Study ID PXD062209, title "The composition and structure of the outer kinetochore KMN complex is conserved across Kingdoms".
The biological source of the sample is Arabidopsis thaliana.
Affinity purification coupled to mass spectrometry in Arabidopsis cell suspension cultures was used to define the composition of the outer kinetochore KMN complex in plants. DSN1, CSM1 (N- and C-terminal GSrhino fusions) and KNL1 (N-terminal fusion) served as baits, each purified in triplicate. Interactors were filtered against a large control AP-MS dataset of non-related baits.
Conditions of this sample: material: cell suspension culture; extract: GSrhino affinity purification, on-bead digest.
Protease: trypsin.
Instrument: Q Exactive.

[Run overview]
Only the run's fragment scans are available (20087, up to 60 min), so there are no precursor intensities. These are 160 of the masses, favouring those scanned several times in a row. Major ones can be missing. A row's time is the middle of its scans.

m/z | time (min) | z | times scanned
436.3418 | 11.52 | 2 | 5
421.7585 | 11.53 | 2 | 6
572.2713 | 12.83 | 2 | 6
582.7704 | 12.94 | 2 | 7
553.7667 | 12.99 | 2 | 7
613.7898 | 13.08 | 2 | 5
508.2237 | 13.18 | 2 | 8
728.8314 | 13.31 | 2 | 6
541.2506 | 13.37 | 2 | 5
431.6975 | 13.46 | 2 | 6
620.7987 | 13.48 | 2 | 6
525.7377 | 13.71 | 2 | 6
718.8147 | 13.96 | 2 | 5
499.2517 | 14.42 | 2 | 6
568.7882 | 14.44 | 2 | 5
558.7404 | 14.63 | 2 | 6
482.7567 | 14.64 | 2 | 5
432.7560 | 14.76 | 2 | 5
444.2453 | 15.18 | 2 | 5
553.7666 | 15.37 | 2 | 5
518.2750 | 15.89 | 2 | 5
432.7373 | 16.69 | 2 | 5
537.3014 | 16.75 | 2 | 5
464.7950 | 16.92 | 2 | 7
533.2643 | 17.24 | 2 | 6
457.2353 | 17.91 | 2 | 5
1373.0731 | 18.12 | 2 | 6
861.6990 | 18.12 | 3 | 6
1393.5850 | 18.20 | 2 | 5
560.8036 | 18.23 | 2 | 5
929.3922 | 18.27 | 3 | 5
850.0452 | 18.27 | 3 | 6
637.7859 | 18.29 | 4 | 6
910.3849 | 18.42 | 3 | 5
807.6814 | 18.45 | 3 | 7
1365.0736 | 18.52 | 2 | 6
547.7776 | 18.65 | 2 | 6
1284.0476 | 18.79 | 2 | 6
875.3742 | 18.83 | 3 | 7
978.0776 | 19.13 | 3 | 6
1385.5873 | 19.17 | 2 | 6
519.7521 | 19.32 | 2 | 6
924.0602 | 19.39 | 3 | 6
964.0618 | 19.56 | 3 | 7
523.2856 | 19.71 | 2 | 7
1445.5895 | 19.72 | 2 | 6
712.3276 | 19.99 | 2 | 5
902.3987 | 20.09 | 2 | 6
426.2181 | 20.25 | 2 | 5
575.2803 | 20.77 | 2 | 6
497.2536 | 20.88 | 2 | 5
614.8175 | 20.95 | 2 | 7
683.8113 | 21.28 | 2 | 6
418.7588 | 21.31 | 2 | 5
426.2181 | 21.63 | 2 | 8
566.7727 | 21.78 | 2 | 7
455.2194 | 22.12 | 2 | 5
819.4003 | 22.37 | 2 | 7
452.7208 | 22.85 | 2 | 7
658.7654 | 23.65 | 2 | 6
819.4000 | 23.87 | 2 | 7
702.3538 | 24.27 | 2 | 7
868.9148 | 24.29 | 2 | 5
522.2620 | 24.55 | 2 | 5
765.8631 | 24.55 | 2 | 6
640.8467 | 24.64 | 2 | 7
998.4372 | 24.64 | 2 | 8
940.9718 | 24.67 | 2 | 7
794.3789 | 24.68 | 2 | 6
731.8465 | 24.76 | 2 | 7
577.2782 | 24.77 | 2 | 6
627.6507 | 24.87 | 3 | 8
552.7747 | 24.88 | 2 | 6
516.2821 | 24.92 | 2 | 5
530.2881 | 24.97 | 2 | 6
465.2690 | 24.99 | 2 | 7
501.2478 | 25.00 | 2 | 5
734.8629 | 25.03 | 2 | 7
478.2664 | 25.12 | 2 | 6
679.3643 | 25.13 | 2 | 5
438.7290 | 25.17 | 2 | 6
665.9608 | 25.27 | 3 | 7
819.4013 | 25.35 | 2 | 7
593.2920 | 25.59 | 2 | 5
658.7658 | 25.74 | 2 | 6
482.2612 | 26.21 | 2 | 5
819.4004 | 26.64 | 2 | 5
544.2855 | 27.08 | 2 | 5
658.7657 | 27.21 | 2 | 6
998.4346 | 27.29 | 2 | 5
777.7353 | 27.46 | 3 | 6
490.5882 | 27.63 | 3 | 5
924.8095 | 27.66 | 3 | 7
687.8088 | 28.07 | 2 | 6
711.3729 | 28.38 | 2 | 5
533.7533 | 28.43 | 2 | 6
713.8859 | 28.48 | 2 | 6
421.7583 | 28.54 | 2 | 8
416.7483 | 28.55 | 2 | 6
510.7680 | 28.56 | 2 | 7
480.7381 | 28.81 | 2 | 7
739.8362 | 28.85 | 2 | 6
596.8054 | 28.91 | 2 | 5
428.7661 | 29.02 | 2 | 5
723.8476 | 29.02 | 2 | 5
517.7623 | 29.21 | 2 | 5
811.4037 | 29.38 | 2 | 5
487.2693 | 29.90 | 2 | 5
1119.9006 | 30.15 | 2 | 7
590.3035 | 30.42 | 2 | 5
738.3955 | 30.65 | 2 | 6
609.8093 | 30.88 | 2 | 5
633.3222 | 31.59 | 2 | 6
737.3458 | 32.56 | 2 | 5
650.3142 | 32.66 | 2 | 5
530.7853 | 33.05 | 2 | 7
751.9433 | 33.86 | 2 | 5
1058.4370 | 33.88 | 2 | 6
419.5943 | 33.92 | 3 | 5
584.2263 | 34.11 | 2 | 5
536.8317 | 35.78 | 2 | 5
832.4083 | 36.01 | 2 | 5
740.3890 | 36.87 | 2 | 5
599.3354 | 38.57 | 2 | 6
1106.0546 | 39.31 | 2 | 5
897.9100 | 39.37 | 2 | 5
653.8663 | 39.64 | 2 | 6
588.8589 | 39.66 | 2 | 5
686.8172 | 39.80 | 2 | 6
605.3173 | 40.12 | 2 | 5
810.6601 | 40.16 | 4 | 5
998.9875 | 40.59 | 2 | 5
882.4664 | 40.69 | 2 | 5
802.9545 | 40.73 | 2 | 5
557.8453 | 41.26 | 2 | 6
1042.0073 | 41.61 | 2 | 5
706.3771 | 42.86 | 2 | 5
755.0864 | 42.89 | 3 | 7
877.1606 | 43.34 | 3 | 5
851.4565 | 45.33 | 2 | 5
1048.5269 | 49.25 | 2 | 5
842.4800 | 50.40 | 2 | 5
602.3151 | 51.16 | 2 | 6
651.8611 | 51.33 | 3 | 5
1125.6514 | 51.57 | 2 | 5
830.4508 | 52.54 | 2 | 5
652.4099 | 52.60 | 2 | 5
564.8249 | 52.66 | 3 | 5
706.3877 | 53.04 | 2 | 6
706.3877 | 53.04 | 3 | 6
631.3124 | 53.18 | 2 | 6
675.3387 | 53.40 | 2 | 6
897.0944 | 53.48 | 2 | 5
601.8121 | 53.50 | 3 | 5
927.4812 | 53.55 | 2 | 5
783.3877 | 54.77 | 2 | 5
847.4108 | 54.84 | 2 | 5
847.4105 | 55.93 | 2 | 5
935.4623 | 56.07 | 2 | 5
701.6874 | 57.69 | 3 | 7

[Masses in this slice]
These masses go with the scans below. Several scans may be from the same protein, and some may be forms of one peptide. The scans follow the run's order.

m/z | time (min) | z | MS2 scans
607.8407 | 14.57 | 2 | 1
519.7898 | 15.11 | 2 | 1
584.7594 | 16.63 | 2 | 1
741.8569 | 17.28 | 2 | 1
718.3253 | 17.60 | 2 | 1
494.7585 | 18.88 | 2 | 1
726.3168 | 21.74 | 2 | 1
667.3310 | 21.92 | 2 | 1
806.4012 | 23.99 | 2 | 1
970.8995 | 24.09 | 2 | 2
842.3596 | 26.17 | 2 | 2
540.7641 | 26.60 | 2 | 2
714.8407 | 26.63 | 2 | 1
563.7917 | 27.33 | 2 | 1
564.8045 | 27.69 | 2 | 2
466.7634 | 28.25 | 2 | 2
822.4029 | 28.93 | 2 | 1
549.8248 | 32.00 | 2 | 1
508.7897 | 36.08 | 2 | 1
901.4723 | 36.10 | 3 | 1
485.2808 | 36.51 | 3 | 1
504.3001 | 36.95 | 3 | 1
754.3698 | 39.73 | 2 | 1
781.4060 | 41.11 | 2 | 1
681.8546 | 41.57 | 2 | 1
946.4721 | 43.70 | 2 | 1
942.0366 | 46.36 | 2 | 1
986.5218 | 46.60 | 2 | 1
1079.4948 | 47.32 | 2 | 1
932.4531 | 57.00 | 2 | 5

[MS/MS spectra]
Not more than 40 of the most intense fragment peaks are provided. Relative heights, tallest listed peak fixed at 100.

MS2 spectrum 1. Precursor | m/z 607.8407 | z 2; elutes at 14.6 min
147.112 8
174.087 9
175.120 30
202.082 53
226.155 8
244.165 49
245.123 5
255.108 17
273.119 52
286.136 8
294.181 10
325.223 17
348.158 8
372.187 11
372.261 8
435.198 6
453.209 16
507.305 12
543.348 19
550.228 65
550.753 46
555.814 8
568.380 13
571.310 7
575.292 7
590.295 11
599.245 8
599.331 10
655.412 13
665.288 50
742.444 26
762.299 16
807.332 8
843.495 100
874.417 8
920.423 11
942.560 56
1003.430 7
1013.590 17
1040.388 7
Fragment ions:
| m/z | ion |
|---|---|
| 147.11 | y1 +K |
| 244.17 | y2 +P |
| 372.26 | y3 +K |
| 568.38 | y5 +PV |
| 655.41 | y6 +S |
| 742.44 | y7 +S |
| 843.50 | y8 +T |
| 942.56 | y9 +V |
| 1013.59 | y10 +A |
| 507.31 | y10^2+ |
| 202.08 | b2 +NS |
| 273.12 | b3 +A |
| 372.19 | b4 +V |
| 226.16 | y2-H2O |
| 255.11 | b3-H2O |
| 174.09 | a2 |
| 245.12 | a3 |
| 599.33 | parent-NH3^2+ |
| 325.22 | int. PVK |
Match: NSAVTSSPVKPK
P(correct): 0.99

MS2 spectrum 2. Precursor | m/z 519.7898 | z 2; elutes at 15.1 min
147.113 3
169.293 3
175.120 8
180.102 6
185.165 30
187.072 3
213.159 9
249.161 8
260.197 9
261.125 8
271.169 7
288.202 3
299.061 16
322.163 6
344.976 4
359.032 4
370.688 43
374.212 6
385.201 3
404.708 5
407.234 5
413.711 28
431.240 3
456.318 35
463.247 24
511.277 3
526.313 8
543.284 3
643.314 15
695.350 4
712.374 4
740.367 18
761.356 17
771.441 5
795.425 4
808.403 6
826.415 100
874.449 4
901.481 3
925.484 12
Fragment ions:
| m/z | ion |
|---|---|
| 175.12 | y1 +R |
| 288.20 | y2 +L |
| 526.31 | y4 +HT |
| 712.37 | y6 +GE |
| 385.20 | y7^2+ +G |
| 826.42 | y8 +G |
| 413.71 | y8^2+ |
| 925.48 | y9 +V |
| 463.25 | y9^2+ |
| 213.16 | b2 +IV |
| 695.35 | y6-NH3 |
| 808.40 | y8-H2O |
| 404.71 | y8-H2O^2+ |
| 185.17 | a2 |
| 511.28 | parent-NH3^2+ |
| 187.07 | int. GE |
Match: IVGGGEHTLR
P(correct): 0.99

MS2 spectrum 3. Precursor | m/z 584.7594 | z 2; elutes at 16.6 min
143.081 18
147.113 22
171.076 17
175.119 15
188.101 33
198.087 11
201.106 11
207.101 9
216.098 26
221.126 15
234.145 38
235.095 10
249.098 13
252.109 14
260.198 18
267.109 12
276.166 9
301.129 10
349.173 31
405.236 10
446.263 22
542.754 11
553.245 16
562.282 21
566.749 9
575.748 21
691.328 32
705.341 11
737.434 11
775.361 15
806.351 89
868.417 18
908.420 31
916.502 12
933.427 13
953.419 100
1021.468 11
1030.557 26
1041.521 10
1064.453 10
Fragment ions:
| m/z | ion |
|---|---|
| 147.11 | y1 +K |
| 234.15 | y2 +S |
| 349.17 | y3 +D |
| 562.28 | y5 +NV |
| 691.33 | y6 +E |
| 806.35 | y7 +D |
| 953.42 | y8 +F |
| 216.10 | b2 +NT |
| 198.09 | b2-H2O |
| 188.10 | a2 |
| 575.75 | parent-H2O^2+ |
Match: NTFDENVDSK
P(correct): 0.99

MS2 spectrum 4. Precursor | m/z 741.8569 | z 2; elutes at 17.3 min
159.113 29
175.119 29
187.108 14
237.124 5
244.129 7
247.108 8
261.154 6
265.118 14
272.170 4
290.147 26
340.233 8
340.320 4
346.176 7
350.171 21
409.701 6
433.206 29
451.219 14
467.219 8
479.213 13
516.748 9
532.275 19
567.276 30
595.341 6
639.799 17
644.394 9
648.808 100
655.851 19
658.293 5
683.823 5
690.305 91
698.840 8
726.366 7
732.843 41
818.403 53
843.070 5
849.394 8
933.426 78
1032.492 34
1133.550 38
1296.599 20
Fragment ions:
| m/z | ion |
|---|---|
| 175.12 | y1 +R |
| 290.15 | y2 +D |
| 690.31 | y6 |
| 818.40 | y7 +K |
| 409.70 | y7^2+ |
| 933.43 | y8 +D |
| 467.22 | y8^2+ |
| 1032.49 | y9 +V |
| 516.75 | y9^2+ |
| 1133.55 | y10 +T |
| 567.28 | y10^2+ |
| 1296.60 | y11 +Y |
| 648.81 | y11^2+ |
| 187.11 | b2 +SV |
| 350.17 | b3 +Y |
| 451.22 | b4 +T |
| 639.80 | y11-H2O^2+ |
| 433.21 | b4-H2O |
| 532.28 | b5-H2O |
| 159.11 | a2 |
| 732.84 | parent-H2O^2+ |
| 237.12 | int. YT-CO |
| 244.13 | int. DK |
| 247.11 | int. YT-H2O |
| 265.12 | int. YT |
| 479.21 | int. YTVD |
Match: SVYTVDKPSSEDR
P(correct): 0.99

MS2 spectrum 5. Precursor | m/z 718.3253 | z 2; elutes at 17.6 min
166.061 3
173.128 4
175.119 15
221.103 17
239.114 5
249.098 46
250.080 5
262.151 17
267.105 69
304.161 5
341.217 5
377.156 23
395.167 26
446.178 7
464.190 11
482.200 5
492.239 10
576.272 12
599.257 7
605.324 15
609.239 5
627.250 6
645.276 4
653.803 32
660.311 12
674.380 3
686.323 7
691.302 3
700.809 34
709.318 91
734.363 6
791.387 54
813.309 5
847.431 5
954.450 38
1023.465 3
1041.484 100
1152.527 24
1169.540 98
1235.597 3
Fragment ions:
| m/z | ion |
|---|---|
| 175.12 | y1 +R |
| 262.15 | y2 +S |
| 492.24 | y4 +TE |
| 605.32 | y5 +L |
| 734.36 | y6 +E |
| 791.39 | y7 +G |
| 954.45 | y8 +Y |
| 1041.48 | y9 +S |
| 1169.54 | y10 +Q |
| 653.80 | y11^2+ +H |
| 267.11 | b2 +EH |
| 395.17 | b3 +Q |
| 482.20 | b4 +S |
| 1023.47 | y9-H2O |
| 576.27 | y10-H2O^2+ |
| 249.10 | b2-H2O |
| 377.16 | b3-H2O |
| 464.19 | b4-H2O |
| 627.25 | b5-H2O |
| 813.31 | b7-H2O |
| 239.11 | a2 |
| 709.32 | parent-H2O^2+ |
Match: EHQSYGELTESR
P(correct): 0.99

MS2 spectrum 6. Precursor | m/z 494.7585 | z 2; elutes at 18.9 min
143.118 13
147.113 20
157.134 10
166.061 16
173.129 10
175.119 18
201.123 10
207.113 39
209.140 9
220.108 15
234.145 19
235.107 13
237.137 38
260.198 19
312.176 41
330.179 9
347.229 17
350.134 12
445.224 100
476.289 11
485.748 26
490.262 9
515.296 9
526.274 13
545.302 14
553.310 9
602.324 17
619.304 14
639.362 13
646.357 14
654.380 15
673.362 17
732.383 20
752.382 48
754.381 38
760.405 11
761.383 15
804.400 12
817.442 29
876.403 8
Fragment ions:
| m/z | ion |
|---|---|
| 147.11 | y1 +K |
| 234.15 | y2 +S |
| 347.23 | y3 +L |
| 312.18 | y5^2+ +EF |
| 752.38 | y6 +E |
| 445.22 | y7^2+ +H |
| 237.14 | b2 +VH |
| 476.29 | y4-H2O |
| 209.14 | a2 |
| 485.75 | parent-H2O^2+ |
| 173.13 | int. LS-CO |
| 201.12 | int. LS |
Match: VHEEFLSK
P(correct): 0.99

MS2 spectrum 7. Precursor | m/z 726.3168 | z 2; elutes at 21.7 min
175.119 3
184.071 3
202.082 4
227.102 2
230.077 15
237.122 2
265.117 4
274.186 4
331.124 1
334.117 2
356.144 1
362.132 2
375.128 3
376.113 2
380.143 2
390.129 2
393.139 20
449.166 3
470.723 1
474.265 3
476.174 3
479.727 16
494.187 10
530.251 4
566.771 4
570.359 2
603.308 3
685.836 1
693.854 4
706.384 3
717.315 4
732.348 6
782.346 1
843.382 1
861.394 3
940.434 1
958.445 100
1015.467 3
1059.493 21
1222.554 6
Fragment ions:
| m/z | ion |
|---|---|
| 175.12 | y1 +R |
| 274.19 | y2 +V |
| 474.27 | y4 +AE |
| 603.31 | y5 +E |
| 732.35 | y6 +E |
| 861.39 | y7 +E |
| 958.45 | y8 +P |
| 479.73 | y8^2+ |
| 1059.49 | y9 +T |
| 530.25 | y9^2+ |
| 1222.55 | y10 +Y |
| 230.08 | b2 +ND |
| 393.14 | b3 +Y |
| 494.19 | b4 +T |
| 843.38 | y7-H2O |
| 940.43 | y8-H2O |
| 470.72 | y8-H2O^2+ |
| 375.13 | b3-H2O |
| 376.11 | b3-NH3 |
| 476.17 | b4-H2O |
| 202.08 | a2 |
| 717.32 | parent-H2O^2+ |
| 227.10 | int. PE |
| 237.12 | int. YT-CO |
| 265.12 | int. YT |
| 356.14 | int. PEE |
| 362.13 | int. DYT-H2O |
| 380.14 | int. DYT |
Match: NDYTPEEEAEVR
P(correct): 0.99

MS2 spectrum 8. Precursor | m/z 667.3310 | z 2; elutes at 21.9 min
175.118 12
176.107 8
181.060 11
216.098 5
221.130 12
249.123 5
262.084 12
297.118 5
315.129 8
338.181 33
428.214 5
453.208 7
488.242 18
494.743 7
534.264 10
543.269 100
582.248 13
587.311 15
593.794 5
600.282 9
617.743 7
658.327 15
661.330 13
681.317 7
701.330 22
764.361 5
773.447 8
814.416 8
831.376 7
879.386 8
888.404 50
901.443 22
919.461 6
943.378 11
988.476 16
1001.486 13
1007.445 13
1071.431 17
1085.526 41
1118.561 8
Fragment ions:
| m/z | ion |
|---|---|
| 175.12 | y1 +R |
| 600.28 | y5 |
| 701.33 | y6 +T |
| 814.42 | y7 +L |
| 901.44 | y8 +S |
| 988.48 | y9 +S |
| 494.74 | y9^2+ |
| 1085.53 | y10 +P |
| 543.27 | y10^2+ |
| 593.79 | y11^2+ +T |
| 249.12 | b2 +FT |
| 534.26 | y10-H2O^2+ |
| 221.13 | a2 |
| 658.33 | parent-H2O^2+ |
Match: FTPSSLTSNSHR
P(correct): 0.99

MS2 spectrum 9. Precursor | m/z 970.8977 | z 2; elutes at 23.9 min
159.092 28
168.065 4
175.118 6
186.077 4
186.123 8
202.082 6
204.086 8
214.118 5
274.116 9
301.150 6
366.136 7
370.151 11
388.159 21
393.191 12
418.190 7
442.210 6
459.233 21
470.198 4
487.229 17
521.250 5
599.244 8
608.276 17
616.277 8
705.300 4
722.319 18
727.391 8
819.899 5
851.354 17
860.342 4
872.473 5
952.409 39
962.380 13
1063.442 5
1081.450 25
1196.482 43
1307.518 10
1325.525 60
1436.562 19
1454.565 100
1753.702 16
Fragment ions:
| m/z | ion |
|---|---|
| 175.12 | y1 +R |
| 393.19 | y3 +SM |
| 521.25 | y4 +Q |
| 608.28 | y5 +S |
| 722.32 | y6 +N |
| 851.35 | y7 +E |
| 952.41 | y8 +T |
| 1081.45 | y9 +E |
| 1196.48 | y10 +D |
| 1325.53 | y11 +E |
| 1454.57 | y12 +E |
| 274.12 | b2 +WS |
| 388.16 | b3 +N |
| 487.23 | b4 +V |
| 616.28 | b5 +E |
| 860.34 | b7 +ED |
| 705.30 | y6-NH3 |
| 1063.44 | y9-H2O |
| 1307.52 | y11-H2O |
| 1436.56 | y12-H2O |
| 370.15 | b3-H2O |
| 470.20 | b4-NH3 |
| 599.24 | b5-NH3 |
| 459.23 | a4 |
| 962.38 | parent-NH3^2+ |
| 186.12 | int. NV-CO |
| 202.08 | int. SN |
| 214.12 | int. NV |
| 301.15 | int. SNV |
| 159.09 | imm W |
Match: WSNVEEDETENSQSMR
P(correct): 0.99

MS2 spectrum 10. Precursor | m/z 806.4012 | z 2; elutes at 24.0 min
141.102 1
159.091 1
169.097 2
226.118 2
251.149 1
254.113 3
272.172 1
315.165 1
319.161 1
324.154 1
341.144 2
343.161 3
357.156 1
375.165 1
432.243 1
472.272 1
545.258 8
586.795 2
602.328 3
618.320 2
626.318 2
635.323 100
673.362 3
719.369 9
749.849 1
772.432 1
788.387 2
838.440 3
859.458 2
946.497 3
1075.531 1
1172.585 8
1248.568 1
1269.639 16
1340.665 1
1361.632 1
Fragment ions:
| m/z | ion |
|---|---|
| 602.33 | y6 |
| 673.36 | y7 +A |
| 772.43 | y8 +V |
| 859.46 | y9 +S |
| 946.50 | y10 +S |
| 1075.53 | y11 +E |
| 1172.59 | y12 +P |
| 586.80 | y12^2+ |
| 1269.64 | y13 +P |
| 635.32 | y13^2+ |
| 1340.67 | y14 +A |
| 719.37 | y15^2+ +P |
| 343.16 | b4 |
| 626.32 | y13-H2O^2+ |
| 254.11 | b3-H2O |
| 315.17 | a4 |
| 141.10 | int. PA-CO |
| 169.10 | int. PA |
| 324.15 | int. PPE |
Match: SSPAPPESSVAPVSSGR
P(correct): 0.99

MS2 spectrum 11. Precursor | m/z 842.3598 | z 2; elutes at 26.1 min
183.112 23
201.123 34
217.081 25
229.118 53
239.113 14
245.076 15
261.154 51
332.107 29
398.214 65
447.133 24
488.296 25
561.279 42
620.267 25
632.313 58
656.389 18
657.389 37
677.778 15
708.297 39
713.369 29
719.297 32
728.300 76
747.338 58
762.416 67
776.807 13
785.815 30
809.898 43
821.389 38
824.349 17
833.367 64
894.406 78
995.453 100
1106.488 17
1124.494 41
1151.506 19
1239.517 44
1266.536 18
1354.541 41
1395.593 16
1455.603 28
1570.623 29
Fragment ions:
| m/z | ion |
|---|---|
| 261.15 | y2 +NK |
| 398.21 | y3 +H |
| 561.28 | y4 +Y |
| 632.31 | y5 +A |
| 747.34 | y6 +D |
| 894.41 | y7 +F |
| 995.45 | y8 +T |
| 1124.49 | y9 +E |
| 1239.52 | y10 +D |
| 620.27 | y10^2+ |
| 1354.54 | y11 +D |
| 677.78 | y11^2+ |
| 1455.60 | y12 +T |
| 728.30 | y12^2+ |
| 1570.62 | y13 +D |
| 785.82 | y13^2+ |
| 229.12 | b2 +LD |
| 1106.49 | y9-H2O |
| 719.30 | y12-H2O^2+ |
| 776.81 | y13-H2O^2+ |
| 201.12 | a2 |
| 217.08 | int. DT |
| 245.08 | int. DE |
| 332.11 | int. DTD |
| 447.13 | int. DTDD |
Match: LDTDDETFDAYHNK
P(correct): 0.99

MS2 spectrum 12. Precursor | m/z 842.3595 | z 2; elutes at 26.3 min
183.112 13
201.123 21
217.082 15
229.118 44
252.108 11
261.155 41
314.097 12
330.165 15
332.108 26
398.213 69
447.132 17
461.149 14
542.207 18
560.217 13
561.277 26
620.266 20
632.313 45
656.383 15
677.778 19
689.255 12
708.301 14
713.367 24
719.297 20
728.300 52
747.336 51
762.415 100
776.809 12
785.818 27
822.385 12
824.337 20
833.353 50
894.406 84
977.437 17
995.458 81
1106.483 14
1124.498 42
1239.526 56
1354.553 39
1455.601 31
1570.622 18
The same precursor as scan 11 and at about the same time. Shared peaks include scan 11's y10, y10^2+, y11, y11^2+, y12, y12^2+, y13 and y13^2+.
Fragment ions:
| m/z | ion |
|---|---|
| 261.16 | y2 +NK |
| 398.21 | y3 +H |
| 561.28 | y4 +Y |
| 632.31 | y5 +A |
| 747.34 | y6 +D |
| 894.41 | y7 +F |
| 995.46 | y8 +T |
| 1124.50 | y9 +E |
| 1239.53 | y10 +D |
| 620.27 | y10^2+ |
| 1354.55 | y11 +D |
| 677.78 | y11^2+ |
| 1455.60 | y12 +T |
| 728.30 | y12^2+ |
| 1570.62 | y13 +D |
| 785.82 | y13^2+ |
| 229.12 | b2 +LD |
| 330.17 | b3 +T |
| 560.22 | b5 +DD |
| 689.26 | b6 +E |
| 977.44 | y8-H2O |
| 1106.48 | y9-H2O |
| 719.30 | y12-H2O^2+ |
| 776.81 | y13-H2O^2+ |
| 542.21 | b5-H2O |
| 201.12 | a2 |
| 833.35 | parent-H2O^2+ |
| 217.08 | int. DT |
| 252.11 | int. HN |
| 314.10 | int. DTD-H2O |
| 332.11 | int. DTD |
| 447.13 | int. DTDD |
| 461.15 | int. TDDE |
Match: LDTDDETFDAYHNK
P(correct): 0.99

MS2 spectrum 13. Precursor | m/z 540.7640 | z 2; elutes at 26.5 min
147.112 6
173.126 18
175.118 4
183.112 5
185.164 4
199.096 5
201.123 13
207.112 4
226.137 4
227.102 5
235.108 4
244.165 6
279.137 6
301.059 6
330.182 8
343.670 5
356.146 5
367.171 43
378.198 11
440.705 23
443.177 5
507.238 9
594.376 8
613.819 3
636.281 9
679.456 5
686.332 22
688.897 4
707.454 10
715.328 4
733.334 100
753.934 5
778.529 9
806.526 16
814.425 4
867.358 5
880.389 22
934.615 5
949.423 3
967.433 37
Fragment ions:
| m/z | ion |
|---|---|
| 147.11 | y1 +K |
| 378.20 | y4 +SSG |
| 507.24 | y5 +E |
| 636.28 | y6 +E |
| 733.33 | y7 +P |
| 367.17 | y7^2+ |
| 440.71 | y8^2+ +F |
| 967.43 | y9 +S |
| 201.12 | b2 +IS |
| 715.33 | y7-H2O |
| 949.42 | y9-H2O |
| 183.11 | b2-H2O |
| 330.18 | b3-H2O |
| 173.13 | a2 |
| 207.11 | int. SF-CO |
| 227.10 | int. PE |
| 235.11 | int. SF |
| 356.15 | int. PEE |
| 443.18 | int. PEES |
Match: ISFPEESSGK
P(correct): 0.99

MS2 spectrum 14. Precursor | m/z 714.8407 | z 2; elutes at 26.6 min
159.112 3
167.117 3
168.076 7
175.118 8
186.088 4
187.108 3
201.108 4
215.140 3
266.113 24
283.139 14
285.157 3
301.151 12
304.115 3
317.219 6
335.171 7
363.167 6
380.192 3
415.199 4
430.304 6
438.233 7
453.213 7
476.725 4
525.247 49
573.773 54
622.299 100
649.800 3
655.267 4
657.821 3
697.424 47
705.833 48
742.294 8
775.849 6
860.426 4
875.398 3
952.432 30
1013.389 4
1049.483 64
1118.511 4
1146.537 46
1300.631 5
Fragment ions:
| m/z | ion |
|---|---|
| 175.12 | y1 +R |
| 453.21 | y3 +YD |
| 655.27 | y5 +SD |
| 742.29 | y6 +S |
| 952.43 | y8 +PI |
| 476.73 | y8^2+ |
| 1049.48 | y9 +P |
| 525.25 | y9^2+ |
| 1146.54 | y10 +P |
| 573.77 | y10^2+ |
| 622.30 | y11^2+ +P |
| 186.09 | b2 +QG |
| 283.14 | b3 +P |
| 380.19 | b4 +P |
| 168.08 | b2-H2O |
| 266.11 | b3-NH3 |
| 363.17 | b4-NH3 |
| 705.83 | parent-H2O^2+ |
Match: QGPPPPISSDYDR
P(correct): 0.99

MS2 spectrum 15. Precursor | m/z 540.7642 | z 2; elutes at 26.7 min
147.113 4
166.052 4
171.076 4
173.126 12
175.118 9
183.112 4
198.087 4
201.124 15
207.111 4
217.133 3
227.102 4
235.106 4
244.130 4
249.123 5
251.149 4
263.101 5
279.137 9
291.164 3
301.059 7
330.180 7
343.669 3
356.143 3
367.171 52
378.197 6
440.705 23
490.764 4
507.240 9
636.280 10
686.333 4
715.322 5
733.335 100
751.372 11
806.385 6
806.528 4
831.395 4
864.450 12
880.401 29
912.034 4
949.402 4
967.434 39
The same precursor as scan 13 and at about the same time. Recurring here: that scan's y1, y4, y5, y6, y7, y7^2+, y8^2+ and y9.
Fragment ions:
| m/z | ion |
|---|---|
| 147.11 | y1 +K |
| 291.16 | y3 +SG |
| 378.20 | y4 +S |
| 507.24 | y5 +E |
| 636.28 | y6 +E |
| 733.34 | y7 +P |
| 367.17 | y7^2+ |
| 880.40 | y8 +F |
| 440.71 | y8^2+ |
| 967.43 | y9 +S |
| 201.12 | b2 +IS |
| 715.32 | y7-H2O |
| 183.11 | b2-H2O |
| 330.18 | b3-H2O |
| 173.13 | a2 |
| 207.11 | int. SF-CO |
| 227.10 | int. PE |
| 235.11 | int. SF |
| 356.14 | int. PEE |
Match: ISFPEESSGK
P(correct): 0.99

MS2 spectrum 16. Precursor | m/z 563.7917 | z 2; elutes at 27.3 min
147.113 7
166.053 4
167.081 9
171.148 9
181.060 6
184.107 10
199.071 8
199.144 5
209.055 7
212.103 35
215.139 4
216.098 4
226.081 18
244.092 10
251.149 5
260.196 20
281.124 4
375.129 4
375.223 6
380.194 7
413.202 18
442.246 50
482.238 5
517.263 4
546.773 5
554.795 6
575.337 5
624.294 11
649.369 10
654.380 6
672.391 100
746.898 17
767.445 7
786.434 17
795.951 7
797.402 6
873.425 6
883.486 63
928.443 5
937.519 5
Fragment ions:
| m/z | ion |
|---|---|
| 147.11 | y1 +K |
| 260.20 | y2 +L |
| 375.22 | y3 +D |
| 575.34 | y5 +SL |
| 672.39 | y6 +P |
| 786.43 | y7 +N |
| 883.49 | y8 +P |
| 442.25 | y8^2+ |
| 244.09 | b2 +EN |
| 654.38 | y6-H2O |
| 226.08 | b2-H2O |
| 216.10 | a2 |
| 184.11 | int. NP-CO |
| 212.10 | int. NP |
| 413.20 | int. PSLD |
| 624.29 | int. PNPSLD |
Match: ENPNPSLDLK
P(correct): 0.99

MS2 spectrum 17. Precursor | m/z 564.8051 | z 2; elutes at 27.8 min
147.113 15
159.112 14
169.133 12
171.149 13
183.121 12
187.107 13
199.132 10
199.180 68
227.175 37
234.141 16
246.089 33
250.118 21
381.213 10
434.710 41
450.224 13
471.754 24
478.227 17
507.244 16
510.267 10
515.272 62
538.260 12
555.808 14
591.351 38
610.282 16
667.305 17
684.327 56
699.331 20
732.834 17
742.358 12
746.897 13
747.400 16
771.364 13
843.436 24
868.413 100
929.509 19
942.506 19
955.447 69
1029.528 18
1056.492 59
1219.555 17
Fragment ions:
| m/z | ion |
|---|---|
| 147.11 | y1 +K |
| 234.14 | y2 +S |
| 381.21 | y3 +F |
| 591.35 | y5 +PI |
| 843.44 | y7 +DH |
| 942.51 | y8 +V |
| 471.75 | y8^2+ |
| 1029.53 | y9 +S |
| 515.27 | y9^2+ |
| 187.11 | b2 +VS |
| 538.26 | b5 +VDH |
| 159.11 | a2 |
| 510.27 | a5 |
| 555.81 | parent-H2O^2+ |
Match: VSVDHPIFSK
P(correct): 0.99

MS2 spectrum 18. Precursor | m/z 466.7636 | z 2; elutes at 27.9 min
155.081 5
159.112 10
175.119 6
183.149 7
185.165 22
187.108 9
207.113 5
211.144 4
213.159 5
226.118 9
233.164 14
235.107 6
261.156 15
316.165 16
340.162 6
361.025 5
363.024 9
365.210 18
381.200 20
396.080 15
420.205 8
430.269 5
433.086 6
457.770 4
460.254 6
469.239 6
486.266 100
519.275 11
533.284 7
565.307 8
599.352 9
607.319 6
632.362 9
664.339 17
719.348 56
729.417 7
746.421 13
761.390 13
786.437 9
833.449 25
Fragment ions:
| m/z | ion |
|---|---|
| 261.16 | y2 +NK |
| 486.27 | y4 +PQ |
| 599.35 | y5 +I |
| 746.42 | y6 +F |
| 833.45 | y7 +S |
| 187.11 | b2 +VS |
| 469.24 | y4-NH3 |
| 316.17 | b3-H2O |
| 159.11 | a2 |
| 340.16 | int. PQN |
Match: VSFIPQNK
P(correct): 0.99

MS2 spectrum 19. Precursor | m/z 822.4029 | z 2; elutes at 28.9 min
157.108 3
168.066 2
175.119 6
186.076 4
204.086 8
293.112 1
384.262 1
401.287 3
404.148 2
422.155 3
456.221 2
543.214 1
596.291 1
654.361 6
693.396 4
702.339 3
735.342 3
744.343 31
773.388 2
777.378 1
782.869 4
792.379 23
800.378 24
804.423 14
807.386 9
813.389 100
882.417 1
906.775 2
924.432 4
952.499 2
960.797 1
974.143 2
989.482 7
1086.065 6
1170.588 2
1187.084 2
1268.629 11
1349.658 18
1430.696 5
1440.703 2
Fragment ions: no assignments
Match: no peptide assigned

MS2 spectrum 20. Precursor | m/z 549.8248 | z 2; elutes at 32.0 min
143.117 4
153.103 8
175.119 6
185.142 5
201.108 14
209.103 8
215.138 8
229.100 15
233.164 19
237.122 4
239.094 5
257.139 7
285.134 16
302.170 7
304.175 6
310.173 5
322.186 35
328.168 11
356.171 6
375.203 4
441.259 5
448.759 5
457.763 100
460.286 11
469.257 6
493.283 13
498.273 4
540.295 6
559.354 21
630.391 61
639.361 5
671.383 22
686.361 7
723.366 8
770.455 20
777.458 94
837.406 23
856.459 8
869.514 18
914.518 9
Fragment ions:
| m/z | ion |
|---|---|
| 175.12 | y1 +R |
| 460.29 | y4 +VVS |
| 559.35 | y5 +V |
| 630.39 | y6 +A |
| 777.46 | y7 +F |
| 914.52 | y8 +H |
| 457.76 | y8^2+ |
| 493.28 | y9^2+ +A |
| 322.19 | b3 +LAH |
| 469.26 | b4 +F |
| 540.30 | b5 +A |
| 639.36 | b6 +V |
| 448.76 | y8-H2O^2+ |
| 304.18 | b3-H2O |
| 441.26 | a4 |
| 209.10 | int. AH |
| 257.14 | int. HF-CO |
| 285.13 | int. HF |
| 356.17 | int. AHF |
Match: LAHFAVVVSR
P(correct): 0.99

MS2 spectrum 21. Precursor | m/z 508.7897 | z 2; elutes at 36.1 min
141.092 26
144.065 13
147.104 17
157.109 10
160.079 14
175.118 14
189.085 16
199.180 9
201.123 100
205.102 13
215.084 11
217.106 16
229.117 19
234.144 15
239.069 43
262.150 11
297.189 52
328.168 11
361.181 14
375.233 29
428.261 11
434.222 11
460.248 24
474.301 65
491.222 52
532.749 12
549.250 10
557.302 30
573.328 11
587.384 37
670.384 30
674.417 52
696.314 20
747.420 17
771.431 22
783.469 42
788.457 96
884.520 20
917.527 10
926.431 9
Fragment ions:
| m/z | ion |
|---|---|
| 175.12 | y1 +R |
| 262.15 | y2 +S |
| 375.23 | y3 +L |
| 474.30 | y4 +V |
| 587.38 | y5 +L |
| 674.42 | y6 +S |
| 788.46 | y7 +N |
| 229.12 | b2 +DL |
| 157.11 | y1-H2O |
| 771.43 | y7-NH3 |
| 884.52 | y8-NH3 |
| 201.12 | a2 |
Match: DLNSLVLSR
P(correct): 0.99
Apparently also in the isolation window: DTLQHMVFDAESK (3+), giving y2 234.14, y4 434.22, y5 549.25, y6 696.31, y8 926.43

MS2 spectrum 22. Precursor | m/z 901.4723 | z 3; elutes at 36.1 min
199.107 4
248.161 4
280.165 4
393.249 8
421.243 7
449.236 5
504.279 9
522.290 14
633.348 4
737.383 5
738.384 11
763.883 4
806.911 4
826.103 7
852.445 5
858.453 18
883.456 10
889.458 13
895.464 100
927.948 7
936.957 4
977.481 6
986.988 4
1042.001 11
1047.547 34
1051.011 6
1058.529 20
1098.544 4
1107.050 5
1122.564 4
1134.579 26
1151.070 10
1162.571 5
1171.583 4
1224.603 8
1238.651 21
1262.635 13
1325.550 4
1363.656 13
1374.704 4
Fragment ions:
| m/z | ion |
|---|---|
| 248.16 | y2 +TK |
| 1374.70 | y12 |
| 806.91 | y14^2+ +TH |
| 1238.65 | y22^2+ |
| 826.10 | y22^3+ |
| 858.45 | y23^3+ +P |
| 936.96 | b17^2+ |
| 1051.01 | b19^2+ +VE |
| 1171.58 | b21^2+ +IQ |
| 763.88 | b14-H2O^2+ |
| 927.95 | b17-H2O^2+ |
| 977.48 | b18-H2O^2+ |
| 1042.00 | b19-H2O^2+ |
| 1098.54 | b20-H2O^2+ |
| 1162.57 | b21-H2O^2+ |
| 199.11 | a2 |
| 895.46 | parent-H2O^3+ |
Match: EPPAVLRPTETHSEQEAVEIQITK
P(correct): 0.90

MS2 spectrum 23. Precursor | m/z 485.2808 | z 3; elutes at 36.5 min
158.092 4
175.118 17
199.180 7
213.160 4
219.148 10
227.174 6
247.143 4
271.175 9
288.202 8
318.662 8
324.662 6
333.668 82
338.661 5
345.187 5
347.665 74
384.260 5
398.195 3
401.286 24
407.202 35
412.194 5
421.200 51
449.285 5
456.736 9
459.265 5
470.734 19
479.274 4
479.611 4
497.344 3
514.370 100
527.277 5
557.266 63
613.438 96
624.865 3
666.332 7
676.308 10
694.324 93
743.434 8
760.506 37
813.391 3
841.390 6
Fragment ions:
| m/z | ion |
|---|---|
| 175.12 | y1 +R |
| 288.20 | y2 +L |
| 401.29 | y3 +I |
| 514.37 | y4 +I |
| 613.44 | y5 +V |
| 760.51 | y6 +F |
| 449.29 | y7^2+ +H |
| 345.19 | b3 +STR |
| 557.27 | b5 +PD |
| 694.32 | b6 +H |
| 347.67 | b6^2+ |
| 841.39 | b7 +F |
| 421.20 | b7^2+ |
| 470.73 | b8^2+ +V |
| 527.28 | b9^2+ +I |
| 158.09 | y1-NH3 |
| 271.18 | y2-NH3 |
| 384.26 | y3-NH3 |
| 497.34 | y4-NH3 |
| 624.87 | y10-NH3^2+ |
| 676.31 | b6-H2O |
| 338.66 | b6-H2O^2+ |
| 412.19 | b7-H2O^2+ |
| 666.33 | a6 |
| 479.27 | parent-H2O^3+ |
| 199.18 | int. II-CO |
| 213.16 | int. VI |
| 219.15 | int. FV-CO |
| 227.17 | int. II |
| 247.14 | int. FV |
| 479.61 | parent-H2O^3+ iso1 |
Match: STRPDHFVIILR
P(correct): 0.99

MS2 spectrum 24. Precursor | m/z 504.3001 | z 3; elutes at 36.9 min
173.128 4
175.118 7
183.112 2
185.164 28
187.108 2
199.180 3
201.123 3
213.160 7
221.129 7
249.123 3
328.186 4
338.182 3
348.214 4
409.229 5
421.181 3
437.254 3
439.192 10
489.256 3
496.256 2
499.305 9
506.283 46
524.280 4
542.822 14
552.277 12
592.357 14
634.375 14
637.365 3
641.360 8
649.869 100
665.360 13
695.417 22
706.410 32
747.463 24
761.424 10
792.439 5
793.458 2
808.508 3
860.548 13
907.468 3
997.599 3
Fragment ions:
| m/z | ion |
|---|---|
| 175.12 | y1 +R |
| 409.23 | y3 +PH |
| 506.28 | y4 +P |
| 634.38 | y5 +K |
| 747.46 | y6 +L |
| 860.55 | y7 +L |
| 997.60 | y8 +H |
| 499.31 | y8^2+ |
| 542.82 | y9^2+ +S |
| 592.36 | y10^2+ +V |
| 649.87 | y11^2+ +D |
| 706.41 | y12^2+ +I |
| 213.16 | b2 +VI |
| 328.19 | b3 +D |
| 489.26 | y4-NH3 |
| 641.36 | y11-NH3^2+ |
| 185.16 | a2 |
| 187.11 | int. VS |
| 338.18 | int. SHL |
| 439.19 | int. DVSH |
Match: VIDVSHLLKPPHR
P(correct): 0.99

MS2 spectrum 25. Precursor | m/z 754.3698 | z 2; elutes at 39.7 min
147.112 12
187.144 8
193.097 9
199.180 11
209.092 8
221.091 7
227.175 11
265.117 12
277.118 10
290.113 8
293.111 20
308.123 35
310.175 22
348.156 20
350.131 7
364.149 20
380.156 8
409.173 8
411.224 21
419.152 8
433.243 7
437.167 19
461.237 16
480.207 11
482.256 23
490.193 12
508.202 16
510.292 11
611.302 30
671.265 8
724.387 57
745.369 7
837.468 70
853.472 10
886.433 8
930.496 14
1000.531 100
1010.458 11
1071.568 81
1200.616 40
Fragment ions:
| m/z | ion |
|---|---|
| 147.11 | y1 +K |
| 310.18 | y2 +Y |
| 411.22 | y3 +T |
| 482.26 | y4 +A |
| 611.30 | y5 +E |
| 724.39 | y6 +L |
| 837.47 | y7 +I |
| 1000.53 | y8 +Y |
| 1071.57 | y9 +A |
| 1200.62 | y10 +E |
| 308.12 | b3 +SGY |
| 437.17 | b4 +E |
| 508.20 | b5 +A |
| 671.27 | b6 +Y |
| 290.11 | b3-H2O |
| 419.15 | b4-H2O |
| 490.19 | b5-H2O |
| 409.17 | a4 |
| 480.21 | a5 |
| 193.10 | int. GY-CO |
| 199.18 | int. IL-CO |
| 221.09 | int. GY |
| 227.18 | int. IL |
| 265.12 | int. TY |
| 293.11 | int. YE |
| 350.13 | int. GYE |
| 364.15 | int. YEA |
Match: SGYEAYILEATYK
P(correct): 0.99

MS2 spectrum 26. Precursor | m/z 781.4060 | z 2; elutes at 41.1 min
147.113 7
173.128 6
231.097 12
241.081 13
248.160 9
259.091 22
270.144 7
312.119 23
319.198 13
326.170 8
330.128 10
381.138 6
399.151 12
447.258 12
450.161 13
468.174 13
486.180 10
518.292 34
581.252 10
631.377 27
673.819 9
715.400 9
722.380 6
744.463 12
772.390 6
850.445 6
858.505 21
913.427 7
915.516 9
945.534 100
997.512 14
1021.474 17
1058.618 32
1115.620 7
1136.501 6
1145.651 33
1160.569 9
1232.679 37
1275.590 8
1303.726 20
Fragment ions:
| m/z | ion |
|---|---|
| 147.11 | y1 +K |
| 248.16 | y2 +T |
| 319.20 | y3 +A |
| 447.26 | y4 +Q |
| 518.29 | y5 +A |
| 631.38 | y6 +I |
| 744.46 | y7 +I |
| 858.51 | y8 +N |
| 945.53 | y9 +S |
| 1058.62 | y10 +I |
| 1145.65 | y11 +S |
| 1232.68 | y12 +S |
| 1303.73 | y13 +A |
| 259.09 | b2 +EE |
| 330.13 | b3 +A |
| 241.08 | b2-H2O |
| 312.12 | b3-H2O |
| 399.15 | b4-H2O |
| 486.18 | b5-H2O |
| 913.43 | b9-H2O |
| 231.10 | a2 |
| 772.39 | parent-H2O^2+ |
Match: EEASSISNIIAQATK
P(correct): 0.99

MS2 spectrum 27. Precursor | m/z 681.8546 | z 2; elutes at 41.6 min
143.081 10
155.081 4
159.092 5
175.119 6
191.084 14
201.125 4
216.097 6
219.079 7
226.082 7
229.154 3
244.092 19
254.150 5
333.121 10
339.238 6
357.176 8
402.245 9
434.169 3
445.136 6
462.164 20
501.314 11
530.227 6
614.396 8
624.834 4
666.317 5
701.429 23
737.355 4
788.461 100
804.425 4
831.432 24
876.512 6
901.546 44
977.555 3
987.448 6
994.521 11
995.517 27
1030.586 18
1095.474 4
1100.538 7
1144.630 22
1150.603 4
Fragment ions:
| m/z | ion |
|---|---|
| 175.12 | y1 +R |
| 402.25 | y3 +NL |
| 501.31 | y4 +V |
| 614.40 | y5 +L |
| 701.43 | y6 +S |
| 788.46 | y7 +S |
| 901.55 | y8 +I |
| 1030.59 | y9 +E |
| 1144.63 | y10 +N |
| 219.08 | b2 +SM |
| 333.12 | b3 +N |
| 462.16 | b4 +E |
| 445.14 | b4-NH3 |
| 191.08 | a2 |
| 434.17 | a4 |
| 201.13 | int. IS |
| 216.10 | int. NE-CO |
| 226.08 | int. NE-H2O |
| 244.09 | int. NE |
| 357.18 | int. NEI |
Match: SMNEISSLVNLR
P(correct): 0.99

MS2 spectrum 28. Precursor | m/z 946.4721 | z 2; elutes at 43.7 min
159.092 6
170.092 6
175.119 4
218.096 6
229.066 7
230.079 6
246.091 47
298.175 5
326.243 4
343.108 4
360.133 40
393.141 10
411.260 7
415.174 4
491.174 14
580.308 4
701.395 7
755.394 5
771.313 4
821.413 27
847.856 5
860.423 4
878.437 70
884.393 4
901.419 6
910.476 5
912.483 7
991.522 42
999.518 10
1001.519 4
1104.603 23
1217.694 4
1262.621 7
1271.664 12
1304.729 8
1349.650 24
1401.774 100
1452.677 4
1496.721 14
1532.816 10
Fragment ions:
| m/z | ion |
|---|---|
| 580.31 | y5 |
| 821.41 | y8 +PGS |
| 878.44 | y9 +G |
| 991.52 | y10 +I |
| 1104.60 | y11 +I |
| 1217.69 | y12 +L |
| 1304.73 | y13 +S |
| 1401.77 | y14 +P |
| 701.40 | y14^2+ |
| 1532.82 | y15 +M |
| 246.09 | b2 +NM |
| 360.13 | b3 +N |
| 491.17 | b4 +M |
| 901.42 | b8 |
| 860.42 | y9-H2O |
| 229.07 | b2-NH3 |
| 343.11 | b3-NH3 |
| 771.31 | b7-NH3 |
| 884.39 | b8-NH3 |
| 218.10 | a2 |
| 298.18 | int. PSL |
| 411.26 | int. PSLI |
Match: NMNMPSLIIGPGSGYNVK
P(correct): 0.99

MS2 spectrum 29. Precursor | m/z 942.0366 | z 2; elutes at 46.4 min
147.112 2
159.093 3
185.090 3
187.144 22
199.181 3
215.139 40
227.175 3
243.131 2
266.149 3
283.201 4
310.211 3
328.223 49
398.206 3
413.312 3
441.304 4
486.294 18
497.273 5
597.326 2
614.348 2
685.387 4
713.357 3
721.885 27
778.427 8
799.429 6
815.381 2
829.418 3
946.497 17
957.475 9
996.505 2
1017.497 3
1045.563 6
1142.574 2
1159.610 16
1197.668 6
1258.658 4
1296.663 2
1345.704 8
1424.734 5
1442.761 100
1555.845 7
Fragment ions:
| m/z | ion |
|---|---|
| 147.11 | y1 +K |
| 486.29 | y4 +PLE |
| 614.35 | y5 +Q |
| 685.39 | y6 +A |
| 799.43 | y7 +N |
| 946.50 | y8 +F |
| 1045.56 | y9 +V |
| 1159.61 | y10 +N |
| 1345.70 | y12 +SV |
| 1442.76 | y13 +P |
| 721.89 | y13^2+ |
| 1555.85 | y14 +L |
| 778.43 | y14^2+ |
| 215.14 | b2 +TL |
| 328.22 | b3 +L |
| 441.30 | b4 +L |
| 597.33 | y5-NH3 |
| 1142.57 | y10-NH3 |
| 310.21 | b3-H2O |
| 187.14 | a2 |
| 413.31 | a4 |
| 185.09 | int. PS |
| 199.18 | int. LL-CO |
| 227.18 | int. LL |
| 398.21 | int. PSVN |
| 497.27 | int. PSVNV |
Match: TLLLPSVNVFNAQPLEK
P(correct): 0.99

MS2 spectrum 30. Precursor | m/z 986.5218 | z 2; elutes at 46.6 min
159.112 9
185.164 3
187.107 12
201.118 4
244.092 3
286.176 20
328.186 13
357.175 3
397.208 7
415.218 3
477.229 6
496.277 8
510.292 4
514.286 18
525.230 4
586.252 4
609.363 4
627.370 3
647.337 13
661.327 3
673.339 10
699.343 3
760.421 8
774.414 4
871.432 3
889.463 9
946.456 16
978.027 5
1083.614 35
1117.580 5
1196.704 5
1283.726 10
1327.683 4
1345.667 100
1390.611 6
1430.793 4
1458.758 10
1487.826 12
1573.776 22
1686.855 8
Fragment ions:
| m/z | ion |
|---|---|
| 477.23 | y5 |
| 647.34 | y7 +GL |
| 760.42 | y8 +I |
| 889.46 | y9 +E |
| 1117.58 | y11 +EV |
| 1345.67 | y13 +PM |
| 673.34 | y13^2+ |
| 1458.76 | y14 +L |
| 1573.78 | y15 +D |
| 1686.86 | y16 +I |
| 187.11 | b2 +SV |
| 286.18 | b3 +V |
| 514.29 | b5 +ID |
| 627.37 | b6 +L |
| 496.28 | b5-H2O |
| 609.36 | b6-H2O |
| 159.11 | a2 |
| 244.09 | int. GGE |
| 328.19 | int. VID |
| 357.18 | int. LGGE |
| 586.25 | int. PMEVE |
Match: SVVIDLPMEVEIGLGGESK
P(correct): 0.99

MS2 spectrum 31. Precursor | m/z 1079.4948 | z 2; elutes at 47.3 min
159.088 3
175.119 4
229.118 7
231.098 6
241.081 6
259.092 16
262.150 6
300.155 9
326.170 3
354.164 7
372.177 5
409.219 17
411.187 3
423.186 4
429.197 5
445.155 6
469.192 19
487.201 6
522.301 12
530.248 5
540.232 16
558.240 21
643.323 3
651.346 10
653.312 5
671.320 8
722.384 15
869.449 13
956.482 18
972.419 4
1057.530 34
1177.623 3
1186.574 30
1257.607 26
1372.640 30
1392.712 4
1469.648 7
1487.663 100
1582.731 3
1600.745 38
Fragment ions:
| m/z | ion |
|---|---|
| 175.12 | y1 +R |
| 262.15 | y2 +S |
| 409.22 | y3 +F |
| 522.30 | y4 +I |
| 651.35 | y5 +E |
| 722.38 | y6 +A |
| 869.45 | y7 +F |
| 956.48 | y8 +S |
| 1057.53 | y9 +T |
| 1186.57 | y10 +E |
| 1257.61 | y11 +A |
| 1372.64 | y12 +D |
| 1487.66 | y13 +D |
| 1600.75 | y14 +I |
| 259.09 | b2 +EE |
| 372.18 | b3 +L |
| 487.20 | b4 +D |
| 558.24 | b5 +A |
| 671.32 | b6 +I |
| 972.42 | b9 +DDA |
| 1469.65 | y13-H2O |
| 1582.73 | y14-H2O |
| 241.08 | b2-H2O |
| 354.16 | b3-H2O |
| 469.19 | b4-H2O |
| 540.23 | b5-H2O |
| 653.31 | b6-H2O |
| 231.10 | a2 |
| 530.25 | a5 |
| 229.12 | int. LD |
| 300.16 | int. LDA |
| 429.20 | int. ELDA |
Match: EELDAIDDAETSFAEIFSR
P(correct): 0.99

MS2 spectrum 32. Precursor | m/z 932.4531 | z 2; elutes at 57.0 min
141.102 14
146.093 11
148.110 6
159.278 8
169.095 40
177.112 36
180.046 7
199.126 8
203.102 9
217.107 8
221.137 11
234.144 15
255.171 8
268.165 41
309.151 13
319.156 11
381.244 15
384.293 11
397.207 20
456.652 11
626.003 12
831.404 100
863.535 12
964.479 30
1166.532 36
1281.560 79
Fragment ions: no assignments
Match: unknown

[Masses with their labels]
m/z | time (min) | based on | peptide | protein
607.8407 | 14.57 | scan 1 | NSAVTSSPVKPK | PQT3
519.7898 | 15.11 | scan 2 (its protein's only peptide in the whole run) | IVGGGEHTLR | AP4M (rests on one peptide)
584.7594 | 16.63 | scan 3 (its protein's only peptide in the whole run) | NTFDENVDSK | APUM2 (rests on one peptide)
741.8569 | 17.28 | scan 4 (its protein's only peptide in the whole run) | SVYTVDKPSSEDR | At1g05910 (rests on one peptide)
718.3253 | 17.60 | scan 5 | EHQSYGELTESR | DRP3A
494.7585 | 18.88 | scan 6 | VHEEFLSK | CRWN2
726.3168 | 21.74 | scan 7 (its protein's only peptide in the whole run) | NDYTPEEEAEVR | ASK3 (or a close relative) (rests on one peptide)
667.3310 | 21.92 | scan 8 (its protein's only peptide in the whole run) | FTPSSLTSNSHR | VIP4 (rests on one peptide)
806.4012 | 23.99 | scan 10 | SSPAPPESSVAPVSSGR | PQT3
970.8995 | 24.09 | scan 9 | WSNVEEDETENSQSMR | MQB2.8
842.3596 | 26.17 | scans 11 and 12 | LDTDDETFDAYHNK | Leucine-rich repeat (LRR) family protein (A0A5S9Y680)
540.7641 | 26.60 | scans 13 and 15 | ISFPEESSGK | PQT3
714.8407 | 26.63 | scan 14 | QGPPPPISSDYDR | PQT3
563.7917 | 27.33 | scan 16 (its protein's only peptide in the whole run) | ENPNPSLDLK | hypothetical protein (A0A5S9WZS5) (rests on one peptide)
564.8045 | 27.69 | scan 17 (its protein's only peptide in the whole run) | VSVDHPIFSK | MSJ1.26 (rests on one peptide)
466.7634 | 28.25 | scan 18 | VSFIPQNK | Uncharacterized protein At5g13310 (Q9LYU5)
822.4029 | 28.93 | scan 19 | not assigned | -
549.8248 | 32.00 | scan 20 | LAHFAVVVSR | RPN9A (or a close relative)
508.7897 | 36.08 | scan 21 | DLNSLVLSR | Leucine-rich repeat (LRR) family protein (A0A5S9Y680)
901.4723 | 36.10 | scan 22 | EPPAVLRPTETHSEQEAVEIQITK | DRP3A
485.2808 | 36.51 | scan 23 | STRPDHFVIILR | MQB2.8
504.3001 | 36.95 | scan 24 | VIDVSHLLKPPHR | MQB2.8
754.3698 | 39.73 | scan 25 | SGYEAYILEATYK | MQB2.8
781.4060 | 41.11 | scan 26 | EEASSISNIIAQATK | AAP19-1
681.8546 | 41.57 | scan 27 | SMNEISSLVNLR | Leucine-rich repeat (LRR) family protein (A0A5S9Y680)
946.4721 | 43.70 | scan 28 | NMNMPSLIIGPGSGYNVK | MQB2.8
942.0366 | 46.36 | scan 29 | TLLLPSVNVFNAQPLEK | Leucine-rich repeat (LRR) family protein (A0A5S9Y680)
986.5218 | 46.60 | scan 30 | SVVIDLPMEVEIGLGGESK | Leucine-rich repeat (LRR) family protein (A0A5S9Y680)
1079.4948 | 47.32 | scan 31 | EELDAIDDAETSFAEIFSR | Leucine-rich repeat (LRR) family protein (A0A5S9Y680)
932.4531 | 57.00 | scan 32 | not assigned | -

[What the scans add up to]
- Scans 1, 10, 13, 14 and 15: 4 peptides of E3 ubiquitin ligase PARAQUAT TOLERANCE 3 (PQT3, F4JP52). These scans cover residues 628-639, 642-654, 735-744 and 751-767 of its 826 residues.
- Scans 5 and 22: 2 peptides of Dynamin-related protein 3A (DRP3A, Q8S944). These scans cover residues 346-357 and 651-674 of its 808 residues.
- Scans 9, 23, 24, 25 and 28: 5 peptides of P-loop containing nucleoside triphosphate hydrolases superfamily protein (MQB2.8, F4K7T1). These scans cover residues 258-282, 417-429, 539-554 and 592-609 of its 661 residues.
- Scans 11, 12, 21, 27, 29, 30 and 31: 6 peptides of Leucine-rich repeat (LRR) family protein (At5g22320, A0A5S9Y680). These scans cover residues 99-110, 130-138, 247-263, 273-286, 368-386 and 432-450 of its 452 residues.